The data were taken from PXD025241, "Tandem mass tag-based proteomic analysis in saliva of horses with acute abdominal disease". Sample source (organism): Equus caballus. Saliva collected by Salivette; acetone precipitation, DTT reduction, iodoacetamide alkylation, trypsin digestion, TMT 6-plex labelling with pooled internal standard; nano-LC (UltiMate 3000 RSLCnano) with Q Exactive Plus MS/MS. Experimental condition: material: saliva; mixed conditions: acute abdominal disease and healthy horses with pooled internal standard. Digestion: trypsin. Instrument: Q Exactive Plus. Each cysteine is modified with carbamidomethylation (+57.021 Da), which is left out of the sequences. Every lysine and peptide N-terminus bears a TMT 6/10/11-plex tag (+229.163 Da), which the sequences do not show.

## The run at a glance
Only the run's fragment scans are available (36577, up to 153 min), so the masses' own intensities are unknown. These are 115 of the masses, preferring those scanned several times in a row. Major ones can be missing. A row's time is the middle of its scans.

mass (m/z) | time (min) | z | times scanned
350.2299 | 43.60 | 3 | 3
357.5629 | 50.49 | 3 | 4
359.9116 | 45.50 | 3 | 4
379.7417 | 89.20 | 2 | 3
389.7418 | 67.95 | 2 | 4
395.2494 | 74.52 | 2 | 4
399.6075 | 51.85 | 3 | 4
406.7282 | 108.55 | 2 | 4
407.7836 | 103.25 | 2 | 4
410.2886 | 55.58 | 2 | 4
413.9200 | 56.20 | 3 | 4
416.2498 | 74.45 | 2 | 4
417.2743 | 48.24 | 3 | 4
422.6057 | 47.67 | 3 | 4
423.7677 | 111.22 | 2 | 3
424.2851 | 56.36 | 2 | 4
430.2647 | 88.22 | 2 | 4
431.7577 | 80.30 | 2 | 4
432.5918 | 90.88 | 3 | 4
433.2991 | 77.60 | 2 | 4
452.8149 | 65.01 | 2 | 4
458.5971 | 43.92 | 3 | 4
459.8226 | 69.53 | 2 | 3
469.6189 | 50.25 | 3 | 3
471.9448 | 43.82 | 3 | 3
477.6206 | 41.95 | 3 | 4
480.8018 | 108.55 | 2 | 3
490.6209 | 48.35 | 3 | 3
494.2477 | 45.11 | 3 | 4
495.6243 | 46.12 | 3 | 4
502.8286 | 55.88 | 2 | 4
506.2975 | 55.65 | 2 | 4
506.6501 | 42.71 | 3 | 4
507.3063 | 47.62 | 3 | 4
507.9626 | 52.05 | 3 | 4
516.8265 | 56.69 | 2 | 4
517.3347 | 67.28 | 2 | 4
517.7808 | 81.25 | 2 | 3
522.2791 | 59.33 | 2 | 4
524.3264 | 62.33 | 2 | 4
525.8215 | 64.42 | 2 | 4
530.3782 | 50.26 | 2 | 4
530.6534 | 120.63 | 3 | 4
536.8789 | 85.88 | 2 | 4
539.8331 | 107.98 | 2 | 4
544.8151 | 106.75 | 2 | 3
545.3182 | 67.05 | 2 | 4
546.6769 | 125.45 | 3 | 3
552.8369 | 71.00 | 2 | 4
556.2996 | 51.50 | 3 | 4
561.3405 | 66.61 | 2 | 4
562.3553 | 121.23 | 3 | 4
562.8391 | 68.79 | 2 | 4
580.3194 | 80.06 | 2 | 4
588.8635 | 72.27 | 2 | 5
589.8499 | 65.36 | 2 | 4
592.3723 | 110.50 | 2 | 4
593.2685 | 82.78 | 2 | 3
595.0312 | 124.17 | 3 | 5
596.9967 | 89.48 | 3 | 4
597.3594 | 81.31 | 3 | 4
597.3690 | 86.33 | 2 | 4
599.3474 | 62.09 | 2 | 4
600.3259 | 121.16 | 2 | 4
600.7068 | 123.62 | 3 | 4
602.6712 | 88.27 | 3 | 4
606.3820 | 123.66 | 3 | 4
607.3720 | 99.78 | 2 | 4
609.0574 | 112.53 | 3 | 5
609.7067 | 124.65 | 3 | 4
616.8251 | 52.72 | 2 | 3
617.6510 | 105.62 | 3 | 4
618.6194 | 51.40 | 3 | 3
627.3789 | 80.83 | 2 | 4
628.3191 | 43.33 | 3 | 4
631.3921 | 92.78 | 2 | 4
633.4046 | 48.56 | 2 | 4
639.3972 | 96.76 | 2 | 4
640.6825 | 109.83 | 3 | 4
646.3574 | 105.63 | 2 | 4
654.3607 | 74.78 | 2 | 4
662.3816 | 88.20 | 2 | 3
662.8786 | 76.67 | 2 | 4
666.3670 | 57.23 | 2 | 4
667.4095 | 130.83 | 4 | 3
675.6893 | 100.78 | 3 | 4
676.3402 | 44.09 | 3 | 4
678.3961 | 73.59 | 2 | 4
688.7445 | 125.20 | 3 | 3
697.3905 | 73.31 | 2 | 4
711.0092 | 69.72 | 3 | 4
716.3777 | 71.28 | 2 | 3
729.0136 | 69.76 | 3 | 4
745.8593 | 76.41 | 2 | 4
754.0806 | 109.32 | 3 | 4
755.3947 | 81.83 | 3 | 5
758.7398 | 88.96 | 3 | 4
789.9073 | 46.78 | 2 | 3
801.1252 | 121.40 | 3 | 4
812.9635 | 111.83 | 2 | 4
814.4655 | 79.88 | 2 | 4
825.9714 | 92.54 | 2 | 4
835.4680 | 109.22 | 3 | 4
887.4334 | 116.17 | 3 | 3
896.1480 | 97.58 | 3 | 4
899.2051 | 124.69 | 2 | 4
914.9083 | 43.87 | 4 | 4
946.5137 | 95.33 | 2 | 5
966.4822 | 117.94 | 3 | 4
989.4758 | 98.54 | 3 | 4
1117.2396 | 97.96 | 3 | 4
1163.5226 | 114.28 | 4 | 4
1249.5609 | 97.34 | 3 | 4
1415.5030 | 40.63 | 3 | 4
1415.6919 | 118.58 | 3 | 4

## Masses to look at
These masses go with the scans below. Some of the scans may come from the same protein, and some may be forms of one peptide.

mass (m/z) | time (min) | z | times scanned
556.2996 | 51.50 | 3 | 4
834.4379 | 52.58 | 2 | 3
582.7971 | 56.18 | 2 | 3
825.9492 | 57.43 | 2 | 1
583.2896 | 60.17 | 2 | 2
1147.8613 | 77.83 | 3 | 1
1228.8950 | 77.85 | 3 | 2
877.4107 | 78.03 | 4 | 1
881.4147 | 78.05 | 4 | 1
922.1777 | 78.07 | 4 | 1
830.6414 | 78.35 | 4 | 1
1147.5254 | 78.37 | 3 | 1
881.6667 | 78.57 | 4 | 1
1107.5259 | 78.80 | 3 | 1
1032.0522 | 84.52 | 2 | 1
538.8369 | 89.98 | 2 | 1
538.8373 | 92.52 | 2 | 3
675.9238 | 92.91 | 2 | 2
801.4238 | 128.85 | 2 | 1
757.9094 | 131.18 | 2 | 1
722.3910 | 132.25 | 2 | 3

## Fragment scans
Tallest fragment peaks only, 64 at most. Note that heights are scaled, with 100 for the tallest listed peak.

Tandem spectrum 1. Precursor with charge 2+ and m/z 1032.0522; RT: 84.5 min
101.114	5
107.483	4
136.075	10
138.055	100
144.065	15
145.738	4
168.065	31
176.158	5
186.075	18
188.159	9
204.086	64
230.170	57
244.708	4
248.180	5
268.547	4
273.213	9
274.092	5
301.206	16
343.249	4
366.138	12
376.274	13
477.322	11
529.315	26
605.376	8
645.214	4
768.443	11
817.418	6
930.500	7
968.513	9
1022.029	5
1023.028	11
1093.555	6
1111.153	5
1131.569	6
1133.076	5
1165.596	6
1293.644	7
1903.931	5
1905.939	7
Labelled peaks: y1 +K 376.274, y2 +T 477.322, y3 +Q 605.376, y4 +Y 768.443, y6 +AE 968.513, y7 +Y 1131.569, b1 +A 301.206, b3 +LD 529.315, b6 +NSS 817.418, b7 +L 930.500, b8 +Y 1093.555, b10 +AE 1293.644, a1 273.213, parent-H2O^2 1022.029, immonium Y 136.075, tag ion 230.170
Candidate sequences:
1. ALDNSSLYAEYQTK via the M+2 peak, probability 99%
Protein: Major allergen Equ c 1 (Q95182)

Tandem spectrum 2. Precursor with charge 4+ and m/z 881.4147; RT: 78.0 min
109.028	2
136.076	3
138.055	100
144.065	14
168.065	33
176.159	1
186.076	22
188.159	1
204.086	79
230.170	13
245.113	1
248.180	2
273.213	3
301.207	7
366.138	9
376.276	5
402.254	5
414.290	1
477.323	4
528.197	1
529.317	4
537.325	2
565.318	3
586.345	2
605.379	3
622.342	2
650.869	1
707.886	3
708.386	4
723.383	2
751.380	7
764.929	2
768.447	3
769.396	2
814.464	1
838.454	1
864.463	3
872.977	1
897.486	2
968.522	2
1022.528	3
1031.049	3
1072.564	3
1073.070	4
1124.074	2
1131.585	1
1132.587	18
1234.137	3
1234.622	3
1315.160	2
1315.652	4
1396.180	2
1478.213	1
Labelled peaks: y1 +K 376.276, y2 +T 477.323, y3 +Q 605.379, y4 +Y 768.447, y5 +E 897.486, y6 +A 968.522, y7 +Y 1131.585, b1 +A 301.207, b2 +L 414.290, b3 +D 529.317, a1 273.213, oxonium HexNAc fragment 138.055, oxonium HexNAc fragment 144.065, oxonium HexNAc-2H2O 168.065, oxonium HexNAc-H2O 186.076, oxonium HexNAc 204.086, oxonium HexHexNAc 366.138, Y0^2 1031.049, Y1^2 1132.587, Y2^2 1234.137, Y3^2 1315.160, Y4^2 1396.180, immonium Y 136.076, tag ion 230.170, Y3^2+i 1315.652
Candidate sequences:
1. ALDN(+1460.53)SSLYAEYQTK via the M+1 peak, probability 90%
Protein: Major allergen Equ c 1 (Q95182)

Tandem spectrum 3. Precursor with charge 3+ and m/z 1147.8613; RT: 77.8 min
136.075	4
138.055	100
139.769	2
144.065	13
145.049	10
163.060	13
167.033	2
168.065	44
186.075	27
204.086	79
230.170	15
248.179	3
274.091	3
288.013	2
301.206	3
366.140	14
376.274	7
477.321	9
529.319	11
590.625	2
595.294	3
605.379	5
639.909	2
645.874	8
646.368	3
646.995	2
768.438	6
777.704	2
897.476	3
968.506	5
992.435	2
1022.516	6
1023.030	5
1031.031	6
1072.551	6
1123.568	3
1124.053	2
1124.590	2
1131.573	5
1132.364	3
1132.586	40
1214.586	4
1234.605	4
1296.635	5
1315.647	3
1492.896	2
Labelled peaks: y1 +K 376.274, y2 +T 477.321, y3 +Q 605.379, y4 +Y 768.438, y5 +E 897.476, y6 +A 968.506, y7 +Y 1131.573, b1 +A 301.206, b3 +LD 529.319, oxonium HexNAc fragment 138.055, oxonium HexNAc fragment 144.065, oxonium HexNAc-2H2O 168.065, oxonium HexNAc-H2O 186.075, oxonium HexNAc 204.086, oxonium HexHexNAc 366.140, Y0^2 1031.031, Y1^2 1132.586, immonium Y 136.075, tag ion 230.170
Candidate sequences:
1. ALDN(+1378.48)SSLYAEYQTK via the M+2 peak, probability 90%
Protein: Major allergen Equ c 1 (Q95182)

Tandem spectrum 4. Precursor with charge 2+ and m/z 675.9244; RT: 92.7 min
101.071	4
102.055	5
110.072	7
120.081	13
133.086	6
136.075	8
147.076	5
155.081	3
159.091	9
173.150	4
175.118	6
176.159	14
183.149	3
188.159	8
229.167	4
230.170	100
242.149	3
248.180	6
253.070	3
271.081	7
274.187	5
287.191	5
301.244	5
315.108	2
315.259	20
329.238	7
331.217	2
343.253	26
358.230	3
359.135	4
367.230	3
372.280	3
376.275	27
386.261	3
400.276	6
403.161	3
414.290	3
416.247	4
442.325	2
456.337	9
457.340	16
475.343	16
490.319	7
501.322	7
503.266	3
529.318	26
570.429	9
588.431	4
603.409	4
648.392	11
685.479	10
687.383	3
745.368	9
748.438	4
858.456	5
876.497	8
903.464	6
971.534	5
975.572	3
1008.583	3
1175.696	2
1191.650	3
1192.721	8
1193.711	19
Labelled peaks: y1 +K 376.275, y2 +V 475.343, y5 +ASD 748.438, y7 +FL 1008.583, b1 +I 343.253, b2 +F 490.319, b3 +L 603.409, b6 +ASD 876.497, b7 +V 975.572, a1 315.259, immonium F 120.081, tag ion 230.170
Candidate sequences:
1. IFLASDVK, probability 95%
Protein: Major allergen Equ c 1 (Q95182)

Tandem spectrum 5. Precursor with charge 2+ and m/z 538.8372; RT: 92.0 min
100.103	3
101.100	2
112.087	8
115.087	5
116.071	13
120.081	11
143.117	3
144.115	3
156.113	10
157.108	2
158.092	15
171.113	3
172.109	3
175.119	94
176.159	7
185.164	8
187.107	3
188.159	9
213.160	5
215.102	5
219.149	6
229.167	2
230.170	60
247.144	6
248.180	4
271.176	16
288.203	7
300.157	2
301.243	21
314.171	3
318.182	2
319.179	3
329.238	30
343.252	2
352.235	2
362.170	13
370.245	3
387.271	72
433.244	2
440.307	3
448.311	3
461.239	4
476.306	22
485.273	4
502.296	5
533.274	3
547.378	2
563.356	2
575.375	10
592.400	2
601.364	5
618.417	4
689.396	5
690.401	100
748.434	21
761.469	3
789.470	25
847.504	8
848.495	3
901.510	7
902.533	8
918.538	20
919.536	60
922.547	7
Labelled peaks: y1 +R 175.119, y2 +I 288.203, y3 +V 387.271, y4 +D 502.296, y5 +V 601.364, y6 +F 748.434, b1 +V 329.238, b2 +F 476.306, b3 +V 575.375, b4 +D 690.401, b5 +V 789.470, y1-H2O 157.108, y1-NH3 158.092, y2-NH3 271.176, y3-NH3 370.245, y4-NH3 485.273, a1 301.243, a2 448.311, a3 547.378, a5 761.469, internal VI-CO 185.164, internal VD-CO 187.107, internal VI 213.160, internal VD 215.102, internal FV-CO 219.149, internal FV 247.144, internal VDV 314.171, internal FVD 362.170, internal FVDV 461.239, immonium R-NH3 112.087, immonium F 120.081, tag ion 230.170
Candidate sequences:
1. VFVDVIR, probability 99%
Protein: Major allergen Equ c 1 (Q95182)

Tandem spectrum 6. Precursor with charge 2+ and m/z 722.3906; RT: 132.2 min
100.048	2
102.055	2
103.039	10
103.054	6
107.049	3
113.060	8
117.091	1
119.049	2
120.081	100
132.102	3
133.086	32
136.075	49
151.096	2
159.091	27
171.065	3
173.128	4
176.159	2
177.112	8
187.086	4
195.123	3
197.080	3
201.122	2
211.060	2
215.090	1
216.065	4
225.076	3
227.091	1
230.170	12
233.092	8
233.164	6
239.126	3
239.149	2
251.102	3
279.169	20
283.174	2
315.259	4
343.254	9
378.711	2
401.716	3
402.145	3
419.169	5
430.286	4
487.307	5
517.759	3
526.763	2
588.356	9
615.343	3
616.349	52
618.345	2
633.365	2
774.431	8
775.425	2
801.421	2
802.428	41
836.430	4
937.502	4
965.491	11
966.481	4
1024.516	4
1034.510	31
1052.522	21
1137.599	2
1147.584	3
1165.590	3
Labelled peaks: y1 +L 132.102, y2 +F 279.169, b1 +I 343.254, b2 +S 430.286, b3 +G 487.307, b4 +E 616.349, b5 +W 802.428, b6 +Y 965.491, b7 +S 1052.522, b7-H2O 1034.510, a1 315.259, a4 588.356, a5 774.431, a6 937.502, internal SI-CO 173.128, internal SI 201.122, internal YS-H2O 233.092, internal YS 251.102, immonium E 102.055, immonium F 120.081, immonium Y 136.075, immonium W 159.091, tag ion 230.170
Candidate sequences:
1. ISGEWYSIFL, probability 99%
Protein: Major allergen Equ c 1 (Q95182)

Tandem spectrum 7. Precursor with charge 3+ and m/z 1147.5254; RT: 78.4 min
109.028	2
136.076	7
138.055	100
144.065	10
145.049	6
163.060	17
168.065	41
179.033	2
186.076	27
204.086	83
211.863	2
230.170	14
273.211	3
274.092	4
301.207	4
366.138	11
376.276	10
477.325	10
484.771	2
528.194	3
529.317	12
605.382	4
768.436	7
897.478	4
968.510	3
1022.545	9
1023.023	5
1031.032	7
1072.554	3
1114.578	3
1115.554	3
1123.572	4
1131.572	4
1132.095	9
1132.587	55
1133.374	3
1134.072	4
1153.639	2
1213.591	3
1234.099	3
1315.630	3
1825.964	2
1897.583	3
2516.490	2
Labelled peaks: y1 +K 376.276, y2 +T 477.325, y3 +Q 605.382, y4 +Y 768.436, y5 +E 897.478, y6 +A 968.510, y6^2 484.771, y7 +Y 1131.572, b1 +A 301.207, b3 +LD 529.317, y7-NH3 1114.578, a1 273.211, oxonium HexNAc fragment 138.055, oxonium HexNAc fragment 144.065, oxonium HexNAc-2H2O 168.065, oxonium HexNAc-H2O 186.076, oxonium HexNAc 204.086, oxonium HexHexNAc 366.138, oxonium Hex2HexNAc 528.194, Y0^2 1031.032, Y1^2 1132.587, immonium Y 136.076, tag ion 230.170
Candidate sequences:
1. ALDN(+1378.48)SSLYAEYQTK via the M+1 peak, probability 90%
Protein: Major allergen Equ c 1 (Q95182)

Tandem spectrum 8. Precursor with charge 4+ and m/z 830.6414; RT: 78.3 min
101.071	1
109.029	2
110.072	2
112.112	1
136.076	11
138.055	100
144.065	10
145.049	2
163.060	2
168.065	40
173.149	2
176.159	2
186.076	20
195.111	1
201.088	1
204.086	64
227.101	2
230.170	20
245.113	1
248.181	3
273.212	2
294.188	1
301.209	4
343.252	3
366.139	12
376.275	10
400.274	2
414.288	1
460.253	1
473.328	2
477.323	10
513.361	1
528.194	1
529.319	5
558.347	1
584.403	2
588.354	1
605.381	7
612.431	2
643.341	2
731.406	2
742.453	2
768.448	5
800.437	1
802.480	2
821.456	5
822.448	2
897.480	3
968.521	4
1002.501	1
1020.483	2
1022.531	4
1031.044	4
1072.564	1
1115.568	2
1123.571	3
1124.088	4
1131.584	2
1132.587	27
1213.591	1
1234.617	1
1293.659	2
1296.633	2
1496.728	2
Labelled peaks: y1 +K 376.275, y2 +T 477.323, y3 +Q 605.381, y4 +Y 768.448, y5 +E 897.480, y6 +A 968.521, y7 +Y 1131.584, b1 +A 301.209, b2 +L 414.288, b3 +D 529.319, b10 1293.659, y3-NH3 588.354, y3-H2O^2 294.188, a1 273.212, oxonium HexNAc fragment 138.055, oxonium HexNAc fragment 144.065, oxonium HexNAc-2H2O 168.065, oxonium HexNAc-H2O 186.076, oxonium HexNAc 204.086, oxonium HexHexNAc 366.139, oxonium Hex2HexNAc 528.194, Y0^2 1031.044, Y1^2 1132.587, internal AE 201.088, immonium Q 101.071, immonium Y 136.076, tag ion 230.170
Candidate sequences:
1. ALDN(+1257.45)SSLYAEYQTK via the M+1 peak, probability 90%
Protein: Major allergen Equ c 1 (Q95182)

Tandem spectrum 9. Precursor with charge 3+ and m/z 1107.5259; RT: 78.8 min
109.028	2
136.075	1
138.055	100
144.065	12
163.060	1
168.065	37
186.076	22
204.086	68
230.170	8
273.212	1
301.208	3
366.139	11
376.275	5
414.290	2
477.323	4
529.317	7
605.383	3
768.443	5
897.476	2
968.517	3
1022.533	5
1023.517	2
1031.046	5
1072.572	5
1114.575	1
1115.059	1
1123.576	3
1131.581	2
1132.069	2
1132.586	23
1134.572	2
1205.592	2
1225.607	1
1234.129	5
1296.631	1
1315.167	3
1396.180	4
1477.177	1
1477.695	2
Labelled peaks: y1 +K 376.275, y2 +T 477.323, y3 +Q 605.383, y4 +Y 768.443, y5 +E 897.476, y6 +A 968.517, y7 +Y 1131.581, b1 +A 301.208, b2 +L 414.290, b3 +D 529.317, y7-NH3 1114.575, a1 273.212, oxonium HexNAc fragment 138.055, oxonium HexNAc fragment 144.065, oxonium HexNAc-2H2O 168.065, oxonium HexNAc-H2O 186.076, oxonium HexNAc 204.086, oxonium HexHexNAc 366.139, Y0^2 1031.046, Y1^2 1132.586, Y2^2 1234.129, Y3^2 1315.167, Y4^2 1396.180, immonium Y 136.075, tag ion 230.170
Candidate sequences:
1. ALDN(+1257.45)SSLYAEYQTK via the M+2 peak, probability 90%
Protein: Major allergen Equ c 1 (Q95182)

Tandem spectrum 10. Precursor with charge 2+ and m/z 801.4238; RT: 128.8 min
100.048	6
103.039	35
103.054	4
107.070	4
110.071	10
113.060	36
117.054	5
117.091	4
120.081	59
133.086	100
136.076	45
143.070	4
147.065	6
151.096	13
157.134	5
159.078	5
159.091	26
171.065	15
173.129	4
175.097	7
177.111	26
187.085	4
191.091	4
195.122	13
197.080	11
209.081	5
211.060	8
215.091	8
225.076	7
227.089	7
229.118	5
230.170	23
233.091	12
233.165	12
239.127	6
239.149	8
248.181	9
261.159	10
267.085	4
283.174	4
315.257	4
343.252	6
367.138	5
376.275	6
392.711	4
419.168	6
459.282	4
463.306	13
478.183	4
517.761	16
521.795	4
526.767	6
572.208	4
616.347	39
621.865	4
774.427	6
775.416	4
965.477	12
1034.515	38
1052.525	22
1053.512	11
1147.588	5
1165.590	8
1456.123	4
Against scan 6, this peptide measures about 158.07 Da heavier. Recurring here: scan 6's b1, b4, b6 and b7.
Labelled peaks: b1 +I 343.252, b4 +SGE 616.347, b6 +WY 965.477, b7 +S 1052.525, b8 +I 1165.590, y2-H2O 159.078, b7-H2O 1034.515, b8-H2O 1147.588, a1 315.257, immonium F 120.081, immonium Y 136.076, immonium W 159.091, tag ion 230.170
Candidate sequences:
1. ISGEWYSIFLAS, probability 55%
Protein: Major allergen Equ c 1 (Q95182), if the peptide is right

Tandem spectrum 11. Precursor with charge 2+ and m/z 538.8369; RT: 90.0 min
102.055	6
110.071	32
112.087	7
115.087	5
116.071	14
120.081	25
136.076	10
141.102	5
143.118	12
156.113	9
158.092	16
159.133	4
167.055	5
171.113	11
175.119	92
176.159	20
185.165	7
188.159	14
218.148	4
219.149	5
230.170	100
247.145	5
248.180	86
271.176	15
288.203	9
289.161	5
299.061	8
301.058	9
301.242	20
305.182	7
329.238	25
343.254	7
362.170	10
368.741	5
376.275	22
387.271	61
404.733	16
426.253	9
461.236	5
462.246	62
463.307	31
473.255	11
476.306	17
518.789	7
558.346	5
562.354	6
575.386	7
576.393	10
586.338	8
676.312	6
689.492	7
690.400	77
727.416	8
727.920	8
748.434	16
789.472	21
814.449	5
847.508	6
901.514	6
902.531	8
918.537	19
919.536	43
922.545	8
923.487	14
Same precursor as scan 5, but 2 min earlier. Shared peaks include that scan's b1, b2, b4, b5, y1, y2, y3 and y6.
Labelled peaks: y1 +R 175.119, y2 +I 288.203, y3 +V 387.271, y6 +FVD 748.434, b1 +V 329.238, b2 +F 476.306, b4 +VD 690.400, b5 +V 789.472, y1-NH3 158.092, y2-NH3 271.176, a1 301.242, internal FVD 362.170, internal FVDV 461.236, immonium R-NH3 112.087, immonium F 120.081, tag ion 230.170
Candidate sequences:
1. VFVDVIR, probability 99%
Protein: Major allergen Equ c 1 (Q95182)

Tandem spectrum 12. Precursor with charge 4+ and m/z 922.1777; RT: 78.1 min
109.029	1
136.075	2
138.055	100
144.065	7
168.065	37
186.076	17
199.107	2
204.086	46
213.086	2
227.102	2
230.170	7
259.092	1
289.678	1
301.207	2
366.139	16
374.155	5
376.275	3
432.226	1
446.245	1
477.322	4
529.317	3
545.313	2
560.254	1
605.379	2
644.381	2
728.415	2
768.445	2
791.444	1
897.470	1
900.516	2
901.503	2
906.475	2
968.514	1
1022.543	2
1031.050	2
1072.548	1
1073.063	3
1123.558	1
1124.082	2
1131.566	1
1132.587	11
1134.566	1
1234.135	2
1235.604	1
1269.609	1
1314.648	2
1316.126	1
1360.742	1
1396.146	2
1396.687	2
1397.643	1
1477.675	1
Labelled peaks: y1 +K 376.275, y2 +T 477.322, y3 +Q 605.379, y4 +Y 768.445, y6 +AE 968.514, b1 +A 301.207, b3 +LD 529.317, oxonium HexNAc fragment 138.055, oxonium HexNAc fragment 144.065, oxonium HexNAc-2H2O 168.065, oxonium HexNAc-H2O 186.076, oxonium HexNAc 204.086, oxonium HexHexNAc 366.139, Y0^2 1031.050, Y1^2 1132.587, Y2^2 1234.135, immonium Y 136.075, tag ion 230.170
Candidate sequences:
1. ALDN(+1622.58)SSLYAEYQTK via the M+2 peak, probability 90%
Protein: Major allergen Equ c 1 (Q95182)

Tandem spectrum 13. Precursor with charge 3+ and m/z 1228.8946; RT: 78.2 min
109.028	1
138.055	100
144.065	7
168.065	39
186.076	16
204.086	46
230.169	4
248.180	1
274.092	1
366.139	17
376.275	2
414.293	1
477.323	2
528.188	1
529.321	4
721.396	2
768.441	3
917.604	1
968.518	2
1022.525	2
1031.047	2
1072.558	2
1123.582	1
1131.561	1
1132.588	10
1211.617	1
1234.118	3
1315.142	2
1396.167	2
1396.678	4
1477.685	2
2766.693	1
Labelled peaks: y1 +K 376.275, y2 +T 477.323, y4 +YQ 768.441, y6 +AE 968.518, b2 +AL 414.293, b3 +D 529.321, oxonium HexNAc fragment 138.055, oxonium HexNAc fragment 144.065, oxonium HexNAc-2H2O 168.065, oxonium HexNAc-H2O 186.076, oxonium HexNAc 204.086, oxonium HexHexNAc 366.139, oxonium Hex2HexNAc 528.188, Y0^2 1031.047, Y1^2 1132.588, Y2^2 1234.118, Y3^2 1315.142, Y4^2 1396.167, tag ion 230.169, Y4^2+i 1396.678
Candidate sequences:
1. ALDN(+1622.58)SSLYAEYQTK via the M+1 peak, probability 90%
Protein: Major allergen Equ c 1 (Q95182)

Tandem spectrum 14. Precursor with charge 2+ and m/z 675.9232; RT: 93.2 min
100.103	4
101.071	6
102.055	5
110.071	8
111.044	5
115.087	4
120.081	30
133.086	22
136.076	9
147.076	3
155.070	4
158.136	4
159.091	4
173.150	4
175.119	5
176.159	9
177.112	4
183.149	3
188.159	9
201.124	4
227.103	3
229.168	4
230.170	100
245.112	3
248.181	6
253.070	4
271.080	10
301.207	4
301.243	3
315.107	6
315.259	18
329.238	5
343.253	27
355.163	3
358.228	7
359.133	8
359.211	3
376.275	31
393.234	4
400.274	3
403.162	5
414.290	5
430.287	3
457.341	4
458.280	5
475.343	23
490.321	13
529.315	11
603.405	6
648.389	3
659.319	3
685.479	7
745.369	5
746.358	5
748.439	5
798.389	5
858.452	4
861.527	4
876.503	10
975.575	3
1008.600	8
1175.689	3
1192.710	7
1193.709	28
Same precursor as scan 4. Recurring here: scan 4's b2, b3, b6, b7, y1, y2, y5 and y7.
Labelled peaks: y1 +K 376.275, y2 +V 475.343, y5 +ASD 748.439, y6 +L 861.527, y7 +F 1008.600, b1 +I 343.253, b2 +F 490.321, b3 +L 603.405, b6 +ASD 876.503, b7 +V 975.575, a1 315.259, immonium F 120.081, tag ion 230.170
Candidate sequences:
1. IFLASDVK, probability 95%
Protein: Major allergen Equ c 1 (Q95182)

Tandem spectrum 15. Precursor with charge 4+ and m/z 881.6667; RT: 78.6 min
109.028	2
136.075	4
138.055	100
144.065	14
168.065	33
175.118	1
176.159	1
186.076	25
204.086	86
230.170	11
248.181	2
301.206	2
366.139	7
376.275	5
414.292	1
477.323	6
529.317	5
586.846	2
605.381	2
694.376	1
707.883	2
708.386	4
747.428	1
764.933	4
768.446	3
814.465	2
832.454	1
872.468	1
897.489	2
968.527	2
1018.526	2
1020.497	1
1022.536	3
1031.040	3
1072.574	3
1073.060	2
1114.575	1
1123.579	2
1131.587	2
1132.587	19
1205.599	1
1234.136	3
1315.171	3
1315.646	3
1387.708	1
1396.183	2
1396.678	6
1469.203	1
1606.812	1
Labelled peaks: y1 +K 376.275, y2 +T 477.323, y3 +Q 605.381, y4 +Y 768.446, y5 +E 897.489, y6 +A 968.527, y7 +Y 1131.587, b1 +A 301.206, b2 +L 414.292, b3 +D 529.317, oxonium HexNAc fragment 138.055, oxonium HexNAc fragment 144.065, oxonium HexNAc-2H2O 168.065, oxonium HexNAc-H2O 186.076, oxonium HexNAc 204.086, oxonium HexHexNAc 366.139, Y0^2 1031.040, Y1^2 1132.587, Y2^2 1234.136, Y4^2 1396.183, immonium Y 136.075, tag ion 230.170, Y4^2+i 1396.678
Candidate sequences:
1. ALDN(+1460.53)SSLYAEYQTK via the M+2 peak, probability 90%
Protein: Major allergen Equ c 1 (Q95182)

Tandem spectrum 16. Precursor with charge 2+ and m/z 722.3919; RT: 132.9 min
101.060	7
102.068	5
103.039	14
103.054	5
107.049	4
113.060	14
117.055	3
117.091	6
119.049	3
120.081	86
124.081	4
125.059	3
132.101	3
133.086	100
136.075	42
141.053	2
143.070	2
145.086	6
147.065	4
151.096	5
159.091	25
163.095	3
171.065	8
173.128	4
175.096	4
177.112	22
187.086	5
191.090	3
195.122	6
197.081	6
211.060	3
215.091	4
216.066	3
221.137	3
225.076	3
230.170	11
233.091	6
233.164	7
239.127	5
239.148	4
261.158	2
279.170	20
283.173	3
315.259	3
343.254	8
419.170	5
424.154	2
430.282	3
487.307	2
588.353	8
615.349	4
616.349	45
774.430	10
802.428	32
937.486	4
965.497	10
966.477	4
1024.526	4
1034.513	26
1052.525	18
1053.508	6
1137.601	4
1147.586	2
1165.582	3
Same precursor as scan 6. The peaks in common include that scan's b2, b3, b4, b5, b6, b7, y1 and y2.
Labelled peaks: y1 +L 132.101, y2 +F 279.170, b1 +I 343.254, b2 +S 430.282, b3 +G 487.307, b4 +E 616.349, b5 +W 802.428, b6 +Y 965.497, b7 +S 1052.525, y2-H2O 261.158, b7-H2O 1034.513, b8-H2O 1147.586, a1 315.259, a4 588.353, a5 774.430, a7 1024.526, immonium F 120.081, immonium Y 136.075, immonium W 159.091, tag ion 230.170
Candidate sequences:
1. ISGEWYSIFL, probability 99%
Protein: Major allergen Equ c 1 (Q95182)

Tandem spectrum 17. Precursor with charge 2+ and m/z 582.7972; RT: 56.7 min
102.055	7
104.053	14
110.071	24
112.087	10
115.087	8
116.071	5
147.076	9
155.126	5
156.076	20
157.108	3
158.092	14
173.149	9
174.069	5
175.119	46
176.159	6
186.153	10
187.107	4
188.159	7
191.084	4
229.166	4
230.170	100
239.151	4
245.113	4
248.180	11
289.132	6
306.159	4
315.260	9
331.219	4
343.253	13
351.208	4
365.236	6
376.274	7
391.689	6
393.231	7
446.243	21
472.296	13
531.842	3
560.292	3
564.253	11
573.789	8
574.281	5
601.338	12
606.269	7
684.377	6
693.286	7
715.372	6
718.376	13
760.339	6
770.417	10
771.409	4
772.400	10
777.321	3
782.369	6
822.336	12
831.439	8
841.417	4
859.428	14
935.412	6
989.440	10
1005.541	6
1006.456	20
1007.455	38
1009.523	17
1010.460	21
Labelled peaks: y1 +R 175.119, y2 +M 306.159, y5 +NGS 564.253, y6 +E 693.286, y7 +E 822.336, b1 +I 343.253, b2 +E 472.296, b3 +E 601.338, b4 +N 715.372, b5 +G 772.400, b6 +S 859.428, y1-H2O 157.108, y1-NH3 158.092, y2-NH3 289.132, b6-H2O 841.417, a1 315.260, a6 831.439, parent-H2O^2 573.789, parent-NH3^2 574.281, immonium E 102.055, immonium M 104.053, immonium R-NH3 112.087, tag ion 230.170
Candidate sequences:
1. IEENGSMR, probability 99%
Protein: Major allergen Equ c 1 (Q95182)

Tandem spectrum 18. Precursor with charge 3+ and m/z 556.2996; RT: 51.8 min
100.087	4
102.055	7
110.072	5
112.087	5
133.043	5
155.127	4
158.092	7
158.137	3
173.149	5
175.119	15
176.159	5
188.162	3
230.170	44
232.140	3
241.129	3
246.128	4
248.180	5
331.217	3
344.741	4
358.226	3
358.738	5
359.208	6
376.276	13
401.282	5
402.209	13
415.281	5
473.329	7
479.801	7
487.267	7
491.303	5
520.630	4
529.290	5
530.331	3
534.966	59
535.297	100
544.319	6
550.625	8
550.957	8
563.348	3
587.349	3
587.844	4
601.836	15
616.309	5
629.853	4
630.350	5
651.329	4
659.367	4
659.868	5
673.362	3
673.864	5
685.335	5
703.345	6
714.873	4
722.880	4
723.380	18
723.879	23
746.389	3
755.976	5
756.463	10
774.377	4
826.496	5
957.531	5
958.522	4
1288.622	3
Labelled peaks: y1 +R 175.119, b1 +E 359.208, b2^2 +K 358.738, b3^2 +I 415.281, b4^2 +E 479.801, b5^2 +E 544.319, b7^2 +NG 629.853, b8^2 +S 673.362, y1-NH3 158.092, y4-CH4SO 402.209, a1 331.217, parent-CH4SO^3 534.966, parent-NH3^3 550.625, immonium E 102.055, immonium R-NH3 112.087, tag ion 230.170, parent-CH4SO^3+i 535.297, parent-NH3^3+i 550.957, b7^2+i 630.350
Candidate sequences:
1. EKIEENGSM(+15.99)R, probability 90%
Protein: Major allergen Equ c 1 (Q95182)

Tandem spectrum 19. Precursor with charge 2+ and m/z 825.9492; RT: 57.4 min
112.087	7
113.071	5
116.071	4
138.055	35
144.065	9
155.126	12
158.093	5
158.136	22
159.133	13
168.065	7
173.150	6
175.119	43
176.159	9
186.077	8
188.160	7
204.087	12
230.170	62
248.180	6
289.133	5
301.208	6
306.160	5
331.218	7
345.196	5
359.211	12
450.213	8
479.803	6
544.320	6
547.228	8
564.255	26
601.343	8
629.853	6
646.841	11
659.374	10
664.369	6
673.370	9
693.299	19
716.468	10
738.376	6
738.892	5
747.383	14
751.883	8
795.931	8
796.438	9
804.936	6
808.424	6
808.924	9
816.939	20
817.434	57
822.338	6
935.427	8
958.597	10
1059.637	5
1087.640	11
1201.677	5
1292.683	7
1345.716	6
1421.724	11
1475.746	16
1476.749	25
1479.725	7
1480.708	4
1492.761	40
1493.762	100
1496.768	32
Relative to scan 18, this peptide measures about 15.99 Da lighter. Shared peaks include that scan's b1, b5^2, b7^2, b8^2 and y1.
Labelled peaks: y1 +R 175.119, y2 +M 306.160, y4 +GS 450.213, y5 +N 564.255, y6 +E 693.299, y7 +E 822.338, y8 +I 935.427, y9 +K 1292.683, y9^2 646.841, b1 +E 359.211, b2 +K 716.468, b4 +IE 958.597, b5 +E 1087.640, b5^2 544.320, b6 +N 1201.677, b6^2 601.343, b7^2 +G 629.853, b8 +S 1345.716, b8^2 673.370, b9^2 +M 738.892, y1-NH3 158.093, y2-NH3 289.133, y5-NH3 547.228, b8-H2O^2 664.369, a1 331.218, a5 1059.637, parent-H2O^2 816.939, parent-NH3^2 817.434, immonium R-NH3 112.087, tag ion 230.170
Candidate sequences:
1. EKIEENGSMR, probability 99%
Protein: Major allergen Equ c 1 (Q95182)

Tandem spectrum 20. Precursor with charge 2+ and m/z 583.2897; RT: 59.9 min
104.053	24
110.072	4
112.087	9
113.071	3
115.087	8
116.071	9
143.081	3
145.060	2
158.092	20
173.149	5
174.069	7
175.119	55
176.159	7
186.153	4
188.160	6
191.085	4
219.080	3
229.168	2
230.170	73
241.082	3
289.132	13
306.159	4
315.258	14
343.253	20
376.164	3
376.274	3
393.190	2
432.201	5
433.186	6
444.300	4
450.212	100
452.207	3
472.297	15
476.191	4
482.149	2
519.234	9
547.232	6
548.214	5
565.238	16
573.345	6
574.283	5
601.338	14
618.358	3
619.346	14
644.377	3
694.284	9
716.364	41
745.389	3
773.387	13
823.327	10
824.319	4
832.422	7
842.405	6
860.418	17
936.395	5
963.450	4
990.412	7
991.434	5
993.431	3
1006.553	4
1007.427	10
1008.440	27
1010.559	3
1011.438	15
Compared with scan 17, this peptide measures about 0.99 Da heavier. Recurring here: scan 17's b1, b2, b3, y1 and y2. Shifted by that mass: scan 17's b4 to 716.364, b5 to 773.387, b6 to 860.418, y5 to 565.238, y6 to 694.284.
Labelled peaks: y1 +R 175.119, y2 +M 306.159, y3 +S 393.190, y4 +G 450.212, y5 +N(+0.98) 565.238, y6 +E 694.284, y7 +E 823.327, b1 +I 343.253, b2 +E 472.297, b3 +E 601.338, b4 +N(+0.98) 716.364, b5 +G 773.387, b6 +S 860.418, y1-NH3 158.092, y2-NH3 289.132, y3-NH3 376.164, y4-H2O 432.201, y4-NH3 433.186, y5-H2O 547.232, y5-NH3 548.214, b6-H2O 842.405, a1 315.258, a2 444.300, a3 573.345, a5 745.389, a6 832.422, parent-H2O^2 574.283, internal GS 145.060, internal SM-CO 191.085, internal SM 219.080, immonium M 104.053, immonium R-NH3 112.087, tag ion 230.170
Candidate sequences:
1. IEEN(+0.98)GSMR, probability 99%
Protein: Major allergen Equ c 1 (Q95182)

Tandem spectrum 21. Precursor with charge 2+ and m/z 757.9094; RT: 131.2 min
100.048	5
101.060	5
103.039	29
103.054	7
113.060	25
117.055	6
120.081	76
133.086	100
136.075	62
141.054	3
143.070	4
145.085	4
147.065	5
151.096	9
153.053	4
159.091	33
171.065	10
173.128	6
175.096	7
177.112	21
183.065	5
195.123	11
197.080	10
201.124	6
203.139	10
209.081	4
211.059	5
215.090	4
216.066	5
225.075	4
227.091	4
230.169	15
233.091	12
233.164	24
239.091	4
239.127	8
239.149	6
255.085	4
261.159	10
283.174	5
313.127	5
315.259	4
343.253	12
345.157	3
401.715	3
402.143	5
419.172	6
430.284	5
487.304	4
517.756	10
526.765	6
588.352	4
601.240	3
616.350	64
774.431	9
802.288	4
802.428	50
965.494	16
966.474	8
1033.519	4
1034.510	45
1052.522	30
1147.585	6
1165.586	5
Against scan 16, the neutral mass is about 71.04 Da heavier. The peaks in common include scan 16's b1, b2, b3, b4, b5, b6 and b7. Shifted by that mass: scan 16's y1 to 203.139 (y2 here).
Labelled peaks: y2 +LA 203.139, b1 +I 343.253, b2 +S 430.284, b3 +G 487.304, b4 +E 616.350, b5 +W 802.428, b6 +Y 965.494, b7 +S 1052.522, b7-H2O 1034.510, b8-H2O 1147.585, a1 315.259, a4 588.352, a5 774.431, internal SI-CO 173.128, internal SI 201.124, internal IF-CO 233.164, internal IF 261.159, immonium F 120.081, immonium Y 136.075, immonium W 159.091, tag ion 230.169
Candidate sequences:
1. ISGEWYSIFLA, probability 99%
Protein: Major allergen Equ c 1 (Q95182)

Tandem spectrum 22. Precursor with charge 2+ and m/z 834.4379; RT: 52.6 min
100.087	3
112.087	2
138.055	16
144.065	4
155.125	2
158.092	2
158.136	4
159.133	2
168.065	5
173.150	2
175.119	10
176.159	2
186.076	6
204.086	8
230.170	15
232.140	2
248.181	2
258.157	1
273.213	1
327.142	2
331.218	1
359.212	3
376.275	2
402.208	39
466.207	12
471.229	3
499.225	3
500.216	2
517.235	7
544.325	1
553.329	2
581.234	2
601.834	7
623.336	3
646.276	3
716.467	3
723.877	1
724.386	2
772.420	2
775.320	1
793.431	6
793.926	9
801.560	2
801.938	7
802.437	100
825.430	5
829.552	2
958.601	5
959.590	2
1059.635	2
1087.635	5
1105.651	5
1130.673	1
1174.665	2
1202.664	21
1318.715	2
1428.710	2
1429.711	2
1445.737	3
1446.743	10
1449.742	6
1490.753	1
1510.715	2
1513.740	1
Compared with scan 18, this peptide measures about 0.98 Da heavier. The peaks in common include scan 18's b1, b5^2 and y1.
Labelled peaks: y1 +R 175.119, y4 +GSM(+15.99) 466.207, y5 +N(+0.98) 581.234, b1 +E 359.212, b2 +K 716.467, b3 +I 829.552, b4 +E 958.601, b5 +E 1087.635, b5^2 544.325, b6 +N(+0.98) 1202.664, b6^2 601.834, y1-NH3 158.092, y2-CH4SO 258.157, y4-CH4SO 402.208, y5-CH4SO 517.235, y6-CH4SO 646.276, y7-CH4SO 775.320, a1 331.218, a3 801.560, a6 1174.665, parent-CH4SO^2 802.437, parent-H2O^2 825.430, immonium R-NH3 112.087, tag ion 230.170
Candidate sequences:
1. EKIEEN(+0.98)GSM(+15.99)R, probability 99%
Protein: Major allergen Equ c 1 (Q95182)

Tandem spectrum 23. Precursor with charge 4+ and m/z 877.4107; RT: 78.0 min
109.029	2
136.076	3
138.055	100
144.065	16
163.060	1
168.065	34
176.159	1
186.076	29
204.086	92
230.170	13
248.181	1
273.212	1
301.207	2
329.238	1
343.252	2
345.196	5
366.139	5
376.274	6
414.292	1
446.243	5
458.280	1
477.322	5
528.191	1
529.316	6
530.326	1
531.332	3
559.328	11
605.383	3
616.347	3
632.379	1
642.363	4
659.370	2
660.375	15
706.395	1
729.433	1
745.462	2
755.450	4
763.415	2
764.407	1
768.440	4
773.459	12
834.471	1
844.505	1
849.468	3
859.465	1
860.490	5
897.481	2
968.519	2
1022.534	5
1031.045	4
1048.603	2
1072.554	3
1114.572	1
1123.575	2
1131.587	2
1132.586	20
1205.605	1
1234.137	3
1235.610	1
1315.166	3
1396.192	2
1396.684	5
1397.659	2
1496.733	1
Labelled peaks: y1 +K 376.274, y2 +T 477.322, y3 +Q 605.383, y4 +Y 768.440, y5 +E 897.481, y6 +A 968.519, y7 +Y 1131.587, b1 +A 301.207, b2 +L 414.292, b3 +D 529.316, y7-NH3 1114.572, a1 273.212, oxonium HexNAc fragment 138.055, oxonium HexNAc fragment 144.065, oxonium HexNAc-2H2O 168.065, oxonium HexNAc-H2O 186.076, oxonium HexNAc 204.086, oxonium HexHexNAc 366.139, oxonium Hex2HexNAc 528.191, Y0^2 1031.045, Y1^2 1132.586, Y1+Fuc^2 1205.605, Y2^2 1234.137, Y3^2 1315.166, Y4^2 1396.192, immonium Y 136.076, tag ion 230.170, Y4^2+i 1396.684
Candidate sequences:
1. ALDN(+1444.53)SSLYAEYQTK via the M+1 peak, probability 90%
Protein: Major allergen Equ c 1 (Q95182)

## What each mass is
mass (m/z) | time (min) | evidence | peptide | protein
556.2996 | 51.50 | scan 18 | EKIEENGSM(+15.99)R | Major allergen Equ c 1 (Q95182)
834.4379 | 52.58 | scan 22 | EKIEEN(+0.98)GSM(+15.99)R | Major allergen Equ c 1 (Q95182)
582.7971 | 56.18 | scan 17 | IEENGSMR | Major allergen Equ c 1 (Q95182)
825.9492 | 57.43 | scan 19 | EKIEENGSMR | Major allergen Equ c 1 (Q95182)
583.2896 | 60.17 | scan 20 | IEEN(+0.98)GSMR | Major allergen Equ c 1 (Q95182)
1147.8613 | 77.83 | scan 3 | ALDN(+1378.48)SSLYAEYQTK via the M+2 peak | Major allergen Equ c 1 (Q95182)
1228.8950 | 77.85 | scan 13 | ALDN(+1622.58)SSLYAEYQTK via the M+1 peak | Major allergen Equ c 1 (Q95182)
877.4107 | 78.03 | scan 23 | ALDN(+1444.53)SSLYAEYQTK via the M+1 peak | Major allergen Equ c 1 (Q95182)
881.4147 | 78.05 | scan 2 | ALDN(+1460.53)SSLYAEYQTK via the M+1 peak | Major allergen Equ c 1 (Q95182)
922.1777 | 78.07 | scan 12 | ALDN(+1622.58)SSLYAEYQTK via the M+2 peak | Major allergen Equ c 1 (Q95182)
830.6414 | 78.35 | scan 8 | ALDN(+1257.45)SSLYAEYQTK via the M+1 peak | Major allergen Equ c 1 (Q95182)
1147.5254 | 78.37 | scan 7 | ALDN(+1378.48)SSLYAEYQTK via the M+1 peak | Major allergen Equ c 1 (Q95182)
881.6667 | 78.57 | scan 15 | ALDN(+1460.53)SSLYAEYQTK via the M+2 peak | Major allergen Equ c 1 (Q95182)
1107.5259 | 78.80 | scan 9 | ALDN(+1257.45)SSLYAEYQTK via the M+2 peak | Major allergen Equ c 1 (Q95182)
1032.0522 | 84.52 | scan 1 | ALDNSSLYAEYQTK via the M+2 peak | Major allergen Equ c 1 (Q95182)
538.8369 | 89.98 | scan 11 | VFVDVIR | Major allergen Equ c 1 (Q95182)
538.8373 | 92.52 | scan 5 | VFVDVIR | Major allergen Equ c 1 (Q95182)
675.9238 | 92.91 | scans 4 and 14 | IFLASDVK | Major allergen Equ c 1 (Q95182)
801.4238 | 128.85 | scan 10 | ISGEWYSIFLAS (uncertain) | Major allergen Equ c 1 (Q95182), if the peptide is right
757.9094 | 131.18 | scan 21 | ISGEWYSIFLA | Major allergen Equ c 1 (Q95182)
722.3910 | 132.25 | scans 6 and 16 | ISGEWYSIFL | Major allergen Equ c 1 (Q95182)

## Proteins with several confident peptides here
- Scans 1, 2, 3, 4, 5, 6, 7, 8, 9, 11, 12, 13, 14, 15, 16, 17, 18, 19, 20, 21, 22 and 23: 7 peptides of Major allergen Equ c 1 (Q95182). These scans cover residues 33-78 of its 187 residues. Scan 10 may belong here too.